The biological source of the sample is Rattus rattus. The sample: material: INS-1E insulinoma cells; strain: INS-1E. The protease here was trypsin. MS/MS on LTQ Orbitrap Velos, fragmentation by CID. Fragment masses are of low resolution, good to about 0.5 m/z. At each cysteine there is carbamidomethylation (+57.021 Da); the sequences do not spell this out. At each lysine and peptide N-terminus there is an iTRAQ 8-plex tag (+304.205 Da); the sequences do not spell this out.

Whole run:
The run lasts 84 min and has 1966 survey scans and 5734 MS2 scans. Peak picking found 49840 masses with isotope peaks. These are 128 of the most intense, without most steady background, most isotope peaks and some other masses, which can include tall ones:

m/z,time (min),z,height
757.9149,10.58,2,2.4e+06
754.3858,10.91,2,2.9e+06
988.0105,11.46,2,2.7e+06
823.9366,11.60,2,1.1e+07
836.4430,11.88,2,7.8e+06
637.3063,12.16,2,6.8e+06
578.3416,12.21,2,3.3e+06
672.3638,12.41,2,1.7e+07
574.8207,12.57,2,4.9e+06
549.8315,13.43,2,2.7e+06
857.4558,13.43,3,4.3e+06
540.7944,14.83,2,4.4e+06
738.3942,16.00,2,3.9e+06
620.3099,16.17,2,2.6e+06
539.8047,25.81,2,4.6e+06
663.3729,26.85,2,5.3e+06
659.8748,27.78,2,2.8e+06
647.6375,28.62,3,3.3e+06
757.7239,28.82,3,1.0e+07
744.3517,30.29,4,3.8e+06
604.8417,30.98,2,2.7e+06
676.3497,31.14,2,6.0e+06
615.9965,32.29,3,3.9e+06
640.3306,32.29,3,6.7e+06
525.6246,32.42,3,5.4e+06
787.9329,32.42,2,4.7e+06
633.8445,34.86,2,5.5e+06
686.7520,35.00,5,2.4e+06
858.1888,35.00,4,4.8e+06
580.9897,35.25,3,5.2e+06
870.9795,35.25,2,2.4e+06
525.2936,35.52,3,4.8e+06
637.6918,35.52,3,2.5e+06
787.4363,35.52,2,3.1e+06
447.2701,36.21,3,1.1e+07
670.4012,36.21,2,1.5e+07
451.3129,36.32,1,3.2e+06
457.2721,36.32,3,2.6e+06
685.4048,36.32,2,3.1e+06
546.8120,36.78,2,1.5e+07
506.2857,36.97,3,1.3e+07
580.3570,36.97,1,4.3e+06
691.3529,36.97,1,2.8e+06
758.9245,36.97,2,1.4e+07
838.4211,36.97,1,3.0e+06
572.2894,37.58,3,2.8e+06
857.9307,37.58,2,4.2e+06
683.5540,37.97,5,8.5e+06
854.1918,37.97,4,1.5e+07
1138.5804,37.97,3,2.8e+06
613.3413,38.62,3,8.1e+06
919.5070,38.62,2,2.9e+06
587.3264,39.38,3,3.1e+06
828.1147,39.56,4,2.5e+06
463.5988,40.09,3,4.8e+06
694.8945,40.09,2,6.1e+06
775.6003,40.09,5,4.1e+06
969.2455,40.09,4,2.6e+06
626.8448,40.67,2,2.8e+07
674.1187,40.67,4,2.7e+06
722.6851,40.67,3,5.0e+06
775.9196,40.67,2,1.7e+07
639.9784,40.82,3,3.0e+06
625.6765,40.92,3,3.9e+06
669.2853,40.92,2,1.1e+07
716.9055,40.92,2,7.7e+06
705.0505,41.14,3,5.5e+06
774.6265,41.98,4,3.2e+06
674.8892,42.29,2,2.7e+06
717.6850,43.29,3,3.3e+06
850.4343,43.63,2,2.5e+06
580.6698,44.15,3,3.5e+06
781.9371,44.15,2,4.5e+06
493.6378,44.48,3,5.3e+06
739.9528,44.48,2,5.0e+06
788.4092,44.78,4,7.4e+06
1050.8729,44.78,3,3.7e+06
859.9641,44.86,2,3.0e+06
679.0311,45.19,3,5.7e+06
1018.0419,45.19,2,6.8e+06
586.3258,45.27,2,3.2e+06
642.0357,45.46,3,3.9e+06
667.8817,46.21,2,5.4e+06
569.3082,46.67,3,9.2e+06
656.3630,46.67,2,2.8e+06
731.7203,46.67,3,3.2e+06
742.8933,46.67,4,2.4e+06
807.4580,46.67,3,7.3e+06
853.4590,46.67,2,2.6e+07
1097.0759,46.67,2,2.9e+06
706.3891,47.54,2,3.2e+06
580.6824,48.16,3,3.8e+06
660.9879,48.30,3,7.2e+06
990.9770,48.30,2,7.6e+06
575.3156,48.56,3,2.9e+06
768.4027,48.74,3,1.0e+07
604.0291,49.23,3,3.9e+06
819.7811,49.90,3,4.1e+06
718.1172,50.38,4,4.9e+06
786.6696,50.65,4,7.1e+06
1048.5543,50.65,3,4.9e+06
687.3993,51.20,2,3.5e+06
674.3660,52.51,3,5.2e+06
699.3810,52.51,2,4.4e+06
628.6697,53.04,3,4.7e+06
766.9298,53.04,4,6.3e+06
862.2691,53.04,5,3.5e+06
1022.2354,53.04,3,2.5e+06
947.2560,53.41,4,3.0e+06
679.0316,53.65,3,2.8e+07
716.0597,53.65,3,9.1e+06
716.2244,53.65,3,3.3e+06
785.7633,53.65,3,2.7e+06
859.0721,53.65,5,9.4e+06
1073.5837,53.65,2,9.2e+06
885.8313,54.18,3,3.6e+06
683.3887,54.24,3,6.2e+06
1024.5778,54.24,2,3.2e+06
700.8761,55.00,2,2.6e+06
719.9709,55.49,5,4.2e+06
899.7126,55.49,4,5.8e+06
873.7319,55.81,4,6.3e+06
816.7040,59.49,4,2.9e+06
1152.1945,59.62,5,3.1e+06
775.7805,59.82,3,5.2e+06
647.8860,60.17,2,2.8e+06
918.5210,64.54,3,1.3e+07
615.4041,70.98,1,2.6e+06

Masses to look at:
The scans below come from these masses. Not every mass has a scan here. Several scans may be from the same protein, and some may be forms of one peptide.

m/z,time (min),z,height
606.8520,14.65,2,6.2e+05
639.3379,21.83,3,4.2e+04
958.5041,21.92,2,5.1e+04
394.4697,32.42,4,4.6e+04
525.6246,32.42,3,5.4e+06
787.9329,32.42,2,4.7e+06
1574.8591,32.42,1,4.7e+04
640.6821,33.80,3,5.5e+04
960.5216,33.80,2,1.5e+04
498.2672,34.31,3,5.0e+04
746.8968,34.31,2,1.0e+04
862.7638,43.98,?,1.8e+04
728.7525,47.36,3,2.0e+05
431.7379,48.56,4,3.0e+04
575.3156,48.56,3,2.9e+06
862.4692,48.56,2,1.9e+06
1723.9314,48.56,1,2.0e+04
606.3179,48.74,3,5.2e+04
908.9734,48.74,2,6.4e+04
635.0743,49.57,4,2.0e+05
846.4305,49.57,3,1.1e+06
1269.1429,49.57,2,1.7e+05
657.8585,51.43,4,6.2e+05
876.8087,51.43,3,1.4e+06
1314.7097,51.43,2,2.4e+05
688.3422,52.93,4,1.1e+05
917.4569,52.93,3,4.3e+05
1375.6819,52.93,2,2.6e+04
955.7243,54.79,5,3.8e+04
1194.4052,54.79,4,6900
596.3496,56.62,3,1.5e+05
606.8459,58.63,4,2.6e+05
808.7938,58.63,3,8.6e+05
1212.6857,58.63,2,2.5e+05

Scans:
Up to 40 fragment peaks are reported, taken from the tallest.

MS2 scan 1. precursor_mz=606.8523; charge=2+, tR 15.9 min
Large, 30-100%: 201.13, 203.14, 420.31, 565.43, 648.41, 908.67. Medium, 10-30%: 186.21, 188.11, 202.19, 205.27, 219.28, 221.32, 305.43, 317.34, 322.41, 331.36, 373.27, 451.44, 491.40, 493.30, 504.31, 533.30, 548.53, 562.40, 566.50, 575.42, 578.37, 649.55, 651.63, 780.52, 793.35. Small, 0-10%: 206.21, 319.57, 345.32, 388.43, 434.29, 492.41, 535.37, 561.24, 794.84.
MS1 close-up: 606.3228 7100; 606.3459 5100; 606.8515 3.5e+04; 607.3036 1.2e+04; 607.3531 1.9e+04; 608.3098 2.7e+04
Plausible peptides:
- FLSERTR, 30%
From: Double PHD fingers 2 (Dpf2, A0A0G2K948, Rattus norvegicus), if the peptide is right
Ion assignments:
m/z 561.24: y4
m/z 648.41: y5
m/z 565.43: b2
m/z 566.50: b2 M+1
m/z 649.55: y5 M+1

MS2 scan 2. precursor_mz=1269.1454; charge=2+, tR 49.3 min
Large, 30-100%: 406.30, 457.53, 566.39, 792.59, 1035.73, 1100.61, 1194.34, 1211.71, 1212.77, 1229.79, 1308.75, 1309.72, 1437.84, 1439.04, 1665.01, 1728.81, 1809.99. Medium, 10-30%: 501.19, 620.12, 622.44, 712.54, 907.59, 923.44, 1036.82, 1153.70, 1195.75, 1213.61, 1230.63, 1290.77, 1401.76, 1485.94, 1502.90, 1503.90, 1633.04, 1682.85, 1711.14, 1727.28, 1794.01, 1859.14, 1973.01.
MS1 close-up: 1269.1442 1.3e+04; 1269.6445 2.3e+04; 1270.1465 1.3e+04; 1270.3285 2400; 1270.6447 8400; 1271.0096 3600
Plausible peptides:
- TCLLNETGDEPFQYKN, 99%
From: Glutamine synthetase (Glul, P09606, Rattus norvegicus)
Ion assignments:
m/z 1100.61: y6
m/z 1229.79: y7
m/z 1401.76: y9
m/z 1502.90: y10
m/z 1859.14: y13
m/z 406.30: b1
m/z 566.39: b2
m/z 792.59: b4
m/z 1035.73: b6
m/z 1308.75: b9
m/z 1437.84: b10
m/z 1809.99: b13
m/z 1973.01: b14
m/z 1211.71: y7-H2O
m/z 1290.77: b9-H2O
m/z 1036.82: b6 M+1
m/z 1212.77: y7-H2O M+1
m/z 1230.63: y7 M+1
m/z 1309.72: b9 M+1
m/z 1439.04: b10 M+1
m/z 1503.90: y10 M+1

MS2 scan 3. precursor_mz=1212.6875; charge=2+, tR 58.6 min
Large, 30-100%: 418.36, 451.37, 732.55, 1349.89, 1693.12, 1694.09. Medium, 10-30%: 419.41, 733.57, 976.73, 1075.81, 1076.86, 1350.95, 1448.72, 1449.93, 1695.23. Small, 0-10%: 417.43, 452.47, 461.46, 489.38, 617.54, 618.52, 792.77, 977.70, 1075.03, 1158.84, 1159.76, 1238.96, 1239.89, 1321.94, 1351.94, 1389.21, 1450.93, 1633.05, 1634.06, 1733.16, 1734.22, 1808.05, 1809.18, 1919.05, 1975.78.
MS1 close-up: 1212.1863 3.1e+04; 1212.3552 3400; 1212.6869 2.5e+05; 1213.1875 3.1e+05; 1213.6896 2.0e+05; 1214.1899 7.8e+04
Plausible peptides:
- LAQDPFPLYPGEVLEK, 99%
From: Major vault protein (Mvp, Q62667, Rattus norvegicus)
Ion assignments:
m/z 451.37: y1
m/z 792.77: y4
m/z 1075.81: y7
m/z 1238.96: y8
m/z 1448.72: y10
m/z 1693.12: y12
m/z 1808.05: y13
m/z 418.36: b1
m/z 489.38: b2
m/z 617.54: b3
m/z 732.55: b4
m/z 976.73: b6
m/z 1349.89: b9
m/z 1633.05: b12
m/z 1919.05: y14-NH3
m/z 461.46: a2
m/z 1158.84: a8
m/z 1321.94: a9
m/z 419.41: b1 M+1
m/z 452.47: y1 M+1
m/z 733.57: b4 M+1
m/z 977.70: b6 M+1
m/z 1076.86: y7 M+1
m/z 1239.89: y8 M+1
m/z 1350.95: b9 M+1
m/z 1634.06: b12 M+1
m/z 1694.09: y12 M+1
m/z 1809.18: y13 M+1

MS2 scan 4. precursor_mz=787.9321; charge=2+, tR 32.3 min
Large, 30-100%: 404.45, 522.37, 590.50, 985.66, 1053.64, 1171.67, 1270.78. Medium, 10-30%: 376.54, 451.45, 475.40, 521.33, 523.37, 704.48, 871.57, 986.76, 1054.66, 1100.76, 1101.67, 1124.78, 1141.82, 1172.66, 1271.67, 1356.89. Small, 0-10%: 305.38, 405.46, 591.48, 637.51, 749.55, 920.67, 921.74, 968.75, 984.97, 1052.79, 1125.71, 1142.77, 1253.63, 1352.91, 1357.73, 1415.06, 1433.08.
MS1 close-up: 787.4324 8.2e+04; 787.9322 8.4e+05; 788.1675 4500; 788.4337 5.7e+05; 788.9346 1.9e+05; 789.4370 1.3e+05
Plausible peptides:
- VADNSFDAK, 99%
From: Nucleolar and coiled-body phosphoprotein 1 (Nolc1, P41777, Rattus norvegicus)
Ion assignments:
m/z 451.45: y1
m/z 522.37: y2
m/z 637.51: y3
m/z 871.57: y5
m/z 985.66: y6
m/z 1100.76: y7
m/z 1171.67: y8
m/z 404.45: b1
m/z 475.40: b2
m/z 590.50: b3
m/z 704.48: b4
m/z 1053.64: b7
m/z 1124.78: b8
m/z 920.67: b6-H2O
m/z 376.54: a1
m/z 405.46: b1 M+1
m/z 523.37: y2 M+1
m/z 591.48: b3 M+1
m/z 986.76: y6 M+1
m/z 1054.66: b7 M+1
m/z 1101.67: y7 M+1
m/z 1125.71: b8 M+1
m/z 1172.66: y8 M+1

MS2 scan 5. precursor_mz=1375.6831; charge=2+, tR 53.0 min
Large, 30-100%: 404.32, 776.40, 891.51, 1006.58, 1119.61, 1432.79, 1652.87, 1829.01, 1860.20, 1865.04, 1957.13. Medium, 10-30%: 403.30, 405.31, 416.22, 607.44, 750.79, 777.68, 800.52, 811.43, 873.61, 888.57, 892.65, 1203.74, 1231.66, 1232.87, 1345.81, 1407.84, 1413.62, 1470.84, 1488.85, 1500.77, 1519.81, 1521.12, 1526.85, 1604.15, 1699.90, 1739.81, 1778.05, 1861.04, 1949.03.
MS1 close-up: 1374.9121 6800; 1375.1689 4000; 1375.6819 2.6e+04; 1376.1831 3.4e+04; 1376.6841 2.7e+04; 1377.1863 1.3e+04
Plausible peptides:
- VVSCHSQELSSILDDAALSGSDR, 90%
From: Condensin complex subunit 1 (Ncapd2, A6ILS7, Rattus norvegicus)
Ion assignments:
m/z 776.40: y8
m/z 891.51: y9
m/z 1006.58: y10
m/z 1119.61: y11
m/z 1232.87: y12
m/z 1519.81: y15
m/z 404.32: b1
m/z 1231.66: b8
m/z 1860.20: b14
m/z 416.22: y4-H2O
m/z 1500.77: b11-H2O
m/z 1957.13: b15-H2O
m/z 1203.74: a8
m/z 405.31: b1 M+1
m/z 892.65: y9 M+1
m/z 1861.04: b14 M+1

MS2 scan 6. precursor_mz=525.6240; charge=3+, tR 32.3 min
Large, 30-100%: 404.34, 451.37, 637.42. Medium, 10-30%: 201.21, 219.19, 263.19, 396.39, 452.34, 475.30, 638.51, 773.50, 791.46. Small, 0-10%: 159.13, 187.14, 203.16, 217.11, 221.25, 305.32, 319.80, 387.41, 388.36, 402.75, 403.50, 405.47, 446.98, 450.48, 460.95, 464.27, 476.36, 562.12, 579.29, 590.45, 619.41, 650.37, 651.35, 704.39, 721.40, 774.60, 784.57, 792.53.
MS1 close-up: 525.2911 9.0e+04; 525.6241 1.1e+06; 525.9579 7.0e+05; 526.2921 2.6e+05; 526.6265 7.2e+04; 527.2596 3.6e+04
Same neutral mass as scan 4, at another charge and at about the same time. The peaks in common include scan 4's b1, b2, b3, b4, y1 and y3.
Plausible peptides:
- VADNSFDAK, 99%
From: Nucleolar and coiled-body phosphoprotein 1 (Nolc1, P41777, Rattus norvegicus)
Ion assignments:
m/z 451.37: y1
m/z 637.42: y3
m/z 784.57: y4
m/z 404.34: b1
m/z 475.30: b2
m/z 590.45: b3
m/z 704.39: b4
m/z 791.46: b5
m/z 396.39: b5²⁺
m/z 619.41: y3-H2O
m/z 773.50: b5-H2O
m/z 405.47: b1 M+1
m/z 452.34: y1 M+1
m/z 476.36: b2 M+1
m/z 638.51: y3 M+1
m/z 774.60: b5-H2O M+1
m/z 792.53: b5 M+1

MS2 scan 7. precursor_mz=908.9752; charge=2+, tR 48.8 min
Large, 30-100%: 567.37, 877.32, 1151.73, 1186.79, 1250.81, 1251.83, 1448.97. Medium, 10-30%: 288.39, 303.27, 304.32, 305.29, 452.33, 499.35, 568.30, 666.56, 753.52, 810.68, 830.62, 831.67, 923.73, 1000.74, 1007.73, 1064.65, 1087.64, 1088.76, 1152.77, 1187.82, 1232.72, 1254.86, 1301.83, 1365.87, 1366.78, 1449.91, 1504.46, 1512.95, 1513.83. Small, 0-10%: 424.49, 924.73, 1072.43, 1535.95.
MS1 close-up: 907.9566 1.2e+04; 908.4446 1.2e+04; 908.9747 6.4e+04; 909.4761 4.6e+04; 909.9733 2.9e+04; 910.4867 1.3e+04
Plausible peptides:
- FDVSGLTTEQM[Oxidation]LR, 99%
From: Exopolyphosphatase PRUNE1 (Prune1, Q6AYG3, Rattus norvegicus)
Ion assignments:
m/z 288.39: y2
m/z 1007.73: y8
m/z 1064.65: y9
m/z 1151.73: y10
m/z 1250.81: y11
m/z 452.33: b1
m/z 567.37: b2
m/z 666.56: b3
m/z 753.52: b4
m/z 810.68: b5
m/z 923.73: b6
m/z 1254.86: b9
m/z 1232.72: y11-H2O
m/z 1512.95: b11-NH3
m/z 424.49: a1
m/z 1365.87: y12 or b10-NH3
m/z 568.30: b2 M+1
m/z 924.73: b6 M+1
m/z 1152.77: y10 M+1
m/z 1513.83: b11-NH3 M+1

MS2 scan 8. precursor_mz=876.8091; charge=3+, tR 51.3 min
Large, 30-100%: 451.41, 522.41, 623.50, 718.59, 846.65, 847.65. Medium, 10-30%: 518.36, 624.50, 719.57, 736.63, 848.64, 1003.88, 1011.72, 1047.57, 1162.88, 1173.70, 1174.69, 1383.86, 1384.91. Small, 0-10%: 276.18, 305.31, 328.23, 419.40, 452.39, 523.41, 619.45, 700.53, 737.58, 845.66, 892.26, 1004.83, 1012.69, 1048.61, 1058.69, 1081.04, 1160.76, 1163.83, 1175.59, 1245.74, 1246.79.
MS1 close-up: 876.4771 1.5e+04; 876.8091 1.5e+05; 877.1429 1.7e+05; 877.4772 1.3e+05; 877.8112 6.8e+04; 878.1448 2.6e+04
Plausible peptides:
- NVTVQPDDPISFM[Oxidation]QLTAK, 99%
From: Coatomer subunit beta (Copb1, P23514, Rattus norvegicus)
Ion assignments:
m/z 451.41: y1
m/z 522.41: y2
m/z 623.50: y3
m/z 736.63: y4
m/z 1011.72: y6
m/z 1245.74: y8
m/z 892.26: y13²⁺
m/z 419.40: b1
m/z 518.36: b2
m/z 619.45: b3
m/z 718.59: b4
m/z 846.65: b5
m/z 1058.69: b7
m/z 1173.70: b8
m/z 1383.86: b10
m/z 1003.88: b15²⁺
m/z 700.53: b4-H2O
m/z 452.39: y1 M+1
m/z 523.41: y2 M+1
m/z 624.50: y3 M+1
m/z 737.58: y4 M+1
m/z 847.65: b5 M+1
m/z 1012.69: y6 M+1
m/z 1174.69: b8 M+1
m/z 1246.79: y8 M+1
m/z 1384.91: b10 M+1

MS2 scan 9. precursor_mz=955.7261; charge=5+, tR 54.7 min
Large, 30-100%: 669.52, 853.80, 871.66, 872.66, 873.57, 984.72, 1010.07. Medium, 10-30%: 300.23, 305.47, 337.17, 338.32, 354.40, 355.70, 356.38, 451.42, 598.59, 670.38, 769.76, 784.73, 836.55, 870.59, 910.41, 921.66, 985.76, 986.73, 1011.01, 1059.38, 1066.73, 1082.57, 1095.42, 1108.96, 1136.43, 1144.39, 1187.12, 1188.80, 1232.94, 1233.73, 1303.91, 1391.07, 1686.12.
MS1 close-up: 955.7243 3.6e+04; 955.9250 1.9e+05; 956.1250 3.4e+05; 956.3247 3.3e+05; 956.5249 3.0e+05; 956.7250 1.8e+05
Plausible peptides:
- QSKPVTTPEEIAQVATISANGDKDIGNIISDAM[Oxidation]K, 90%
From: 60 kDa heat shock protein, mitochondrial (Hspd1, P63039, Rattus norvegicus)
Ion assignments:
m/z 451.42: y1
m/z 598.59: y2
m/z 669.52: y3
m/z 784.73: y4
m/z 871.66: y5
m/z 984.72: y6
m/z 1187.12: y17²⁺
m/z 853.80: b10²⁺
m/z 910.41: b11²⁺
m/z 1010.07: b13²⁺
m/z 1059.38: b14²⁺
m/z 1232.94: b6-NH3
m/z 670.38: y3 M+1
m/z 872.66: y5 M+1
m/z 985.76: y6 M+1

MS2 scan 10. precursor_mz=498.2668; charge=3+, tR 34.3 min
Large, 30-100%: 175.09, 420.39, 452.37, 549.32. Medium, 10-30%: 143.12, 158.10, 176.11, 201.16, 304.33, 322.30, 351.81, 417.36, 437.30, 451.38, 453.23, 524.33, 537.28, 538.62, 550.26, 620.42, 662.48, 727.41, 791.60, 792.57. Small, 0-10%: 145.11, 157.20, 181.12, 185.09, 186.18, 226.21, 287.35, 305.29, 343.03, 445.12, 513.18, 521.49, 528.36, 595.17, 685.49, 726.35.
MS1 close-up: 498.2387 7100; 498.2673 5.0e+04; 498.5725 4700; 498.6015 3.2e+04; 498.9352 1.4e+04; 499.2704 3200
Plausible peptides:
- DELEERLER, 99%
From: Integrator complex subunit 3 (Ints3, D3ZUT9, Rattus norvegicus)
Ion assignments:
m/z 175.09: y1
m/z 304.33: y2
m/z 417.36: y3
m/z 287.35: y4²⁺
m/z 351.81: y5²⁺
m/z 537.28: y8²⁺
m/z 420.39: b1
m/z 549.32: b2
m/z 662.48: b3
m/z 791.60: b4
m/z 157.20: y1-H2O
m/z 158.10: y1-NH3
m/z 685.49: y5-NH3
m/z 521.49: a2

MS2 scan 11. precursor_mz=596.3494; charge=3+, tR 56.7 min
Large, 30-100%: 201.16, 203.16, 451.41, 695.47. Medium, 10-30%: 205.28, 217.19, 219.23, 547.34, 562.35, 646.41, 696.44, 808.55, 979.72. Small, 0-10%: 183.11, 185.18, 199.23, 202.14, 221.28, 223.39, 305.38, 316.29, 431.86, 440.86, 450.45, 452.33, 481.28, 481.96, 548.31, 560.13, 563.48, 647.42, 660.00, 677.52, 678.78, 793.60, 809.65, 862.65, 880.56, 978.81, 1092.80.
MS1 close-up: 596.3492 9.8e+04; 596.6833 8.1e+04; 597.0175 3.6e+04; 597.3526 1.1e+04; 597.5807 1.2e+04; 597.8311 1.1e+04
Plausible peptides:
- PEYWVLMLK, 75%
Ion assignments:
m/z 451.41: y1
m/z 695.47: y3
m/z 808.55: y4
m/z 880.56: b4
m/z 440.86: b4²⁺
m/z 979.72: b5
m/z 1092.80: b6
m/z 431.86: b4-H2O²⁺
m/z 660.00: b8-H2O²⁺
m/z 452.33: y1 M+1
m/z 696.44: y3 M+1
m/z 809.65: y4 M+1

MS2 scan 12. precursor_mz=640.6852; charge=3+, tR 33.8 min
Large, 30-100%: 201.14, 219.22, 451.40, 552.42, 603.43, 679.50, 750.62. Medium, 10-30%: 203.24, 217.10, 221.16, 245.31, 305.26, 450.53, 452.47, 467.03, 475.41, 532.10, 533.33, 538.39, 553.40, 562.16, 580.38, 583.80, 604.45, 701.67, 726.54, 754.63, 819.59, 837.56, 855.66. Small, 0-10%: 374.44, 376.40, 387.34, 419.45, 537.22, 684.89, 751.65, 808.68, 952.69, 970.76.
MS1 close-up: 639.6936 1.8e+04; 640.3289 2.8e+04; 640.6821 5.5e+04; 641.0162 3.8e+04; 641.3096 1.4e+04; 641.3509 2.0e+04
Plausible peptides:
- SSTVASLDTDSTK, 99%
From: Integrin beta-1-binding protein 1 (Itgb1bp1, A0A8I6GLU4, Rattus norvegicus)
Ion assignments:
m/z 451.40: y1
m/z 552.42: y2
m/z 754.63: y4
m/z 855.66: y5
m/z 580.38: b3
m/z 679.50: b4
m/z 750.62: b5
m/z 837.56: b6
m/z 419.45: b6²⁺
m/z 583.80: b9²⁺
m/z 684.89: b11²⁺
m/z 819.59: b6-H2O
m/z 467.03: b7-H2O²⁺
m/z 726.54: b12-H2O²⁺
m/z 452.47: y1 M+1
m/z 553.40: y2 M+1
m/z 751.65: b5 M+1

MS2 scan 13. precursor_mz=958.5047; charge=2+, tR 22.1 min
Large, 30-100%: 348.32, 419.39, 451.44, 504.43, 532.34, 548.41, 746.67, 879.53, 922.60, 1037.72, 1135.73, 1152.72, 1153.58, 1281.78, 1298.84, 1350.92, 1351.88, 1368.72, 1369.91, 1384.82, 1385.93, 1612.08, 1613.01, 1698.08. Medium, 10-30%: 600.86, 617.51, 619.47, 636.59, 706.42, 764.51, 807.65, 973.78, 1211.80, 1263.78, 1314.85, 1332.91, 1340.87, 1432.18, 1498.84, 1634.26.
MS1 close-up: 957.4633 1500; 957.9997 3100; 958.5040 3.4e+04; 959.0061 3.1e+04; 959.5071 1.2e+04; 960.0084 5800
Plausible peptides:
- NLSSTTEDESPK, 99%
From: Ladinin 1 (Lad1, G3V779, Rattus norvegicus)
Ion assignments:
m/z 451.44: y1
m/z 548.41: y2
m/z 764.51: y4
m/z 879.53: y5
m/z 1384.82: y10
m/z 419.39: b1
m/z 532.34: b2
m/z 619.47: b3
m/z 706.42: b4
m/z 807.65: b5
m/z 1037.72: b7
m/z 1152.72: b8
m/z 1281.78: b9
m/z 1368.72: b10
m/z 617.51: y3-H2O
m/z 1263.78: b9-H2O
m/z 504.43: a2
m/z 1340.87: a10
m/z 1153.58: b8 M+1
m/z 1369.91: b10 M+1

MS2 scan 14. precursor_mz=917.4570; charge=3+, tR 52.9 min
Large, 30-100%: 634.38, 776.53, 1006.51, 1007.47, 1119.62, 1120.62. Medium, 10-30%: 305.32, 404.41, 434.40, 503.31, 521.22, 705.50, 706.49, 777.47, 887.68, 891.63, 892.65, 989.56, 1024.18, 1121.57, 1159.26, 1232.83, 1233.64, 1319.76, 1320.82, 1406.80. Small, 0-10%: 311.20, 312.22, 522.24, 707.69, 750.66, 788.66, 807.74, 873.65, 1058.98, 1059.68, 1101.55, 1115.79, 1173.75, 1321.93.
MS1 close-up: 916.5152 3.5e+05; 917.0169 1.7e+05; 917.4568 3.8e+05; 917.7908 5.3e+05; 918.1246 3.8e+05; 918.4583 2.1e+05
Same neutral mass as scan 5, at another charge and at about the same time. Shared peaks include that scan's b1, y8, y9, y10, y11 and y12.
Plausible peptides:
- VVSCHSQELSSILDDAALSGSDR, 99%
From: Condensin complex subunit 1 (Ncapd2, A6ILS7, Rattus norvegicus)
Ion assignments:
m/z 434.40: y4
m/z 521.22: y5
m/z 634.38: y6
m/z 705.50: y7
m/z 776.53: y8
m/z 891.63: y9
m/z 1006.51: y10
m/z 1119.62: y11
m/z 1232.83: y12
m/z 1319.76: y13
m/z 1406.80: y14
m/z 404.41: b1
m/z 750.66: b4
m/z 887.68: b5
m/z 1058.98: b17²⁺
m/z 1159.26: b19²⁺
m/z 989.56: y10-NH3
m/z 1101.55: y11-H2O
m/z 807.74: b12-H2O²⁺
m/z 503.31: y5-H2O or b2
m/z 1115.79: b18²⁺ or y21-H2O²⁺
m/z 522.24: y5 M+1
m/z 706.49: y7 M+1
m/z 777.47: y8 M+1
m/z 892.65: y9 M+1
m/z 1007.47: y10 M+1
m/z 1120.62: y11 M+1
m/z 1233.64: y12 M+1

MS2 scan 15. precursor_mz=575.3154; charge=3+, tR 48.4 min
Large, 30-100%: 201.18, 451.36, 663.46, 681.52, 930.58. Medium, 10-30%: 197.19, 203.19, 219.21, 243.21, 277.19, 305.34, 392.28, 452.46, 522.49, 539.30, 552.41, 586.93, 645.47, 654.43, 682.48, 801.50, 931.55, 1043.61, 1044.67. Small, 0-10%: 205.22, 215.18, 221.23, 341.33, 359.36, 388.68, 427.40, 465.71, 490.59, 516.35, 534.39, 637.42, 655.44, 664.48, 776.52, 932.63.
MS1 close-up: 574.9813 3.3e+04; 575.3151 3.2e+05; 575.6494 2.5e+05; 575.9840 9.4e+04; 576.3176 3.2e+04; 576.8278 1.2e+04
Plausible peptides:
- SFDFEIETK, 99%
From: FACT complex subunit SSRP1 (Ssrp1, Q04931, Rattus norvegicus)
Ion assignments:
m/z 451.36: y1
m/z 552.41: y2
m/z 681.52: y3
m/z 341.33: y3²⁺
m/z 392.28: b1
m/z 539.30: b2
m/z 654.43: b3
m/z 801.50: b4
m/z 930.58: b5
m/z 465.71: b5²⁺
m/z 1043.61: b6
m/z 522.49: b6²⁺
m/z 586.93: b7²⁺
m/z 637.42: b8²⁺
m/z 534.39: y2-H2O
m/z 663.46: y3-H2O
m/z 776.52: y4-H2O
m/z 452.46: y1 M+1
m/z 655.44: b3 M+1
m/z 682.48: y3 M+1
m/z 931.55: b5 M+1
m/z 1044.67: b6 M+1

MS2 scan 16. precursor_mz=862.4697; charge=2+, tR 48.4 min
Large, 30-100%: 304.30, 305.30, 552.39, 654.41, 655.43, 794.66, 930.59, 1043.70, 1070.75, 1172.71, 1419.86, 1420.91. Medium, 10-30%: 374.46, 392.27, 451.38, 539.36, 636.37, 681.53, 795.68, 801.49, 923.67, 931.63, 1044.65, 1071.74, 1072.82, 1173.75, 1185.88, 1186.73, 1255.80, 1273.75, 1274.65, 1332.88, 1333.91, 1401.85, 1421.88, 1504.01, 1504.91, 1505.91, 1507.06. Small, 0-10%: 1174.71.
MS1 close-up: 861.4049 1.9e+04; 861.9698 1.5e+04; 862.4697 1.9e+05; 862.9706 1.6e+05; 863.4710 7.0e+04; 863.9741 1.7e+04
The same neutral mass as scan 15, in a different charge state and at about the same time. Recurring here: that scan's b2, b3, b4, b5, b6, y1, y2 and y3.
Plausible peptides:
- SFDFEIETK, 99%
From: FACT complex subunit SSRP1 (Ssrp1, Q04931, Rattus norvegicus)
Ion assignments:
m/z 451.38: y1
m/z 552.39: y2
m/z 681.53: y3
m/z 794.66: y4
m/z 923.67: y5
m/z 1070.75: y6
m/z 1185.88: y7
m/z 1332.88: y8
m/z 392.27: b1
m/z 539.36: b2
m/z 654.41: b3
m/z 801.49: b4
m/z 930.59: b5
m/z 1043.70: b6
m/z 1172.71: b7
m/z 1273.75: b8
m/z 636.37: b3-H2O
m/z 1255.80: b8-H2O
m/z 655.43: b3 M+1
m/z 795.68: y4 M+1
m/z 931.63: b5 M+1
m/z 1044.65: b6 M+1
m/z 1071.74: y6 M+1
m/z 1173.75: b7 M+1
m/z 1186.73: y7 M+1
m/z 1274.65: b8 M+1
m/z 1333.91: y8 M+1

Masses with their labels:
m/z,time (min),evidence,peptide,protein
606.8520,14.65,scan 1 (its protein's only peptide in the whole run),FLSERTR (only a guess),"Dpf2, if the peptide is right (rests on one peptide)"
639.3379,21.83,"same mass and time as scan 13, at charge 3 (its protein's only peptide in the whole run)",NLSSTTEDESPK,Lad1 (rests on one peptide)
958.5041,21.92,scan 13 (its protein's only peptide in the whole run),NLSSTTEDESPK,Lad1 (rests on one peptide)
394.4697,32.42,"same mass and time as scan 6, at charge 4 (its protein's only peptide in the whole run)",VADNSFDAK,Nolc1 (rests on one peptide)
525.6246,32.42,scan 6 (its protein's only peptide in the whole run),VADNSFDAK,Nolc1 (rests on one peptide)
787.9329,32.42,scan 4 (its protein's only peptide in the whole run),VADNSFDAK,Nolc1 (rests on one peptide)
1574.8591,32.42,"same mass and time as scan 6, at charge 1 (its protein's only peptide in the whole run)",VADNSFDAK,Nolc1 (rests on one peptide)
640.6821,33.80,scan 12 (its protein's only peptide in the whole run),SSTVASLDTDSTK,Itgb1bp1 (rests on one peptide)
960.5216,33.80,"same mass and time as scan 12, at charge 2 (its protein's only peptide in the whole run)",SSTVASLDTDSTK,Itgb1bp1 (rests on one peptide)
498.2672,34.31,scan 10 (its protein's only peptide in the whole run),DELEERLER,Ints3 (rests on one peptide)
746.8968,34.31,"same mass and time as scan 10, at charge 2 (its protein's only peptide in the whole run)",DELEERLER,Ints3 (rests on one peptide)
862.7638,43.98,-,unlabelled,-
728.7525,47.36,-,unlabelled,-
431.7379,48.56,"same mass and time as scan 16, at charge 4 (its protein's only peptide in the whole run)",SFDFEIETK,Ssrp1 (rests on one peptide)
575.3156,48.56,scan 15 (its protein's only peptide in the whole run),SFDFEIETK,Ssrp1 (rests on one peptide)
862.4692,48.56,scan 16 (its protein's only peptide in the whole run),SFDFEIETK,Ssrp1 (rests on one peptide)
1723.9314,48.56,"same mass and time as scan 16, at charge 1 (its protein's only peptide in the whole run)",SFDFEIETK,Ssrp1 (rests on one peptide)
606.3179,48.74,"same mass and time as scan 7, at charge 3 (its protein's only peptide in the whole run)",FDVSGLTTEQM[Oxidation]LR,Prune1 (rests on one peptide)
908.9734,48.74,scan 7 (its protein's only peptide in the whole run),FDVSGLTTEQM[Oxidation]LR,Prune1 (rests on one peptide)
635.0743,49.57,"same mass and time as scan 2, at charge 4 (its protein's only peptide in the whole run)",TCLLNETGDEPFQYKN,Glul (rests on one peptide)
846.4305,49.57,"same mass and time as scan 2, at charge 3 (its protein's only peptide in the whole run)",TCLLNETGDEPFQYKN,Glul (rests on one peptide)
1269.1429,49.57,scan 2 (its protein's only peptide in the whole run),TCLLNETGDEPFQYKN,Glul (rests on one peptide)
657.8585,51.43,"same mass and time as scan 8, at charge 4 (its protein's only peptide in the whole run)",NVTVQPDDPISFM[Oxidation]QLTAK,Copb1 (rests on one peptide)
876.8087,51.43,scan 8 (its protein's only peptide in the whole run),NVTVQPDDPISFM[Oxidation]QLTAK,Copb1 (rests on one peptide)
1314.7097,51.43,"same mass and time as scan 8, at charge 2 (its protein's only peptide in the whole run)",NVTVQPDDPISFM[Oxidation]QLTAK,Copb1 (rests on one peptide)
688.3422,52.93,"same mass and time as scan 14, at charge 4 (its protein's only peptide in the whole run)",VVSCHSQELSSILDDAALSGSDR,Ncapd2 (rests on one peptide)
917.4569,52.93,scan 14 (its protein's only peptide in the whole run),VVSCHSQELSSILDDAALSGSDR,Ncapd2 (rests on one peptide)
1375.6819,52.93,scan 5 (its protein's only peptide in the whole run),VVSCHSQELSSILDDAALSGSDR,Ncapd2 (rests on one peptide)
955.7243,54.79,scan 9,QSKPVTTPEEIAQVATISANGDKDIGNIISDAM[Oxidation]K,Hspd1
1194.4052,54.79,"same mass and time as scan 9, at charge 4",QSKPVTTPEEIAQVATISANGDKDIGNIISDAM[Oxidation]K,Hspd1
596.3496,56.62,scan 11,PEYWVLMLK (uncertain),-
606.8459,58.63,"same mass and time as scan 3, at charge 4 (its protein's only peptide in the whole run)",LAQDPFPLYPGEVLEK,Mvp (rests on one peptide)
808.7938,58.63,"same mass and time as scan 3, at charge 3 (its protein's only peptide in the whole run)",LAQDPFPLYPGEVLEK,Mvp (rests on one peptide)
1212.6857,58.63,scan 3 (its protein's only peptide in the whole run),LAQDPFPLYPGEVLEK,Mvp (rests on one peptide)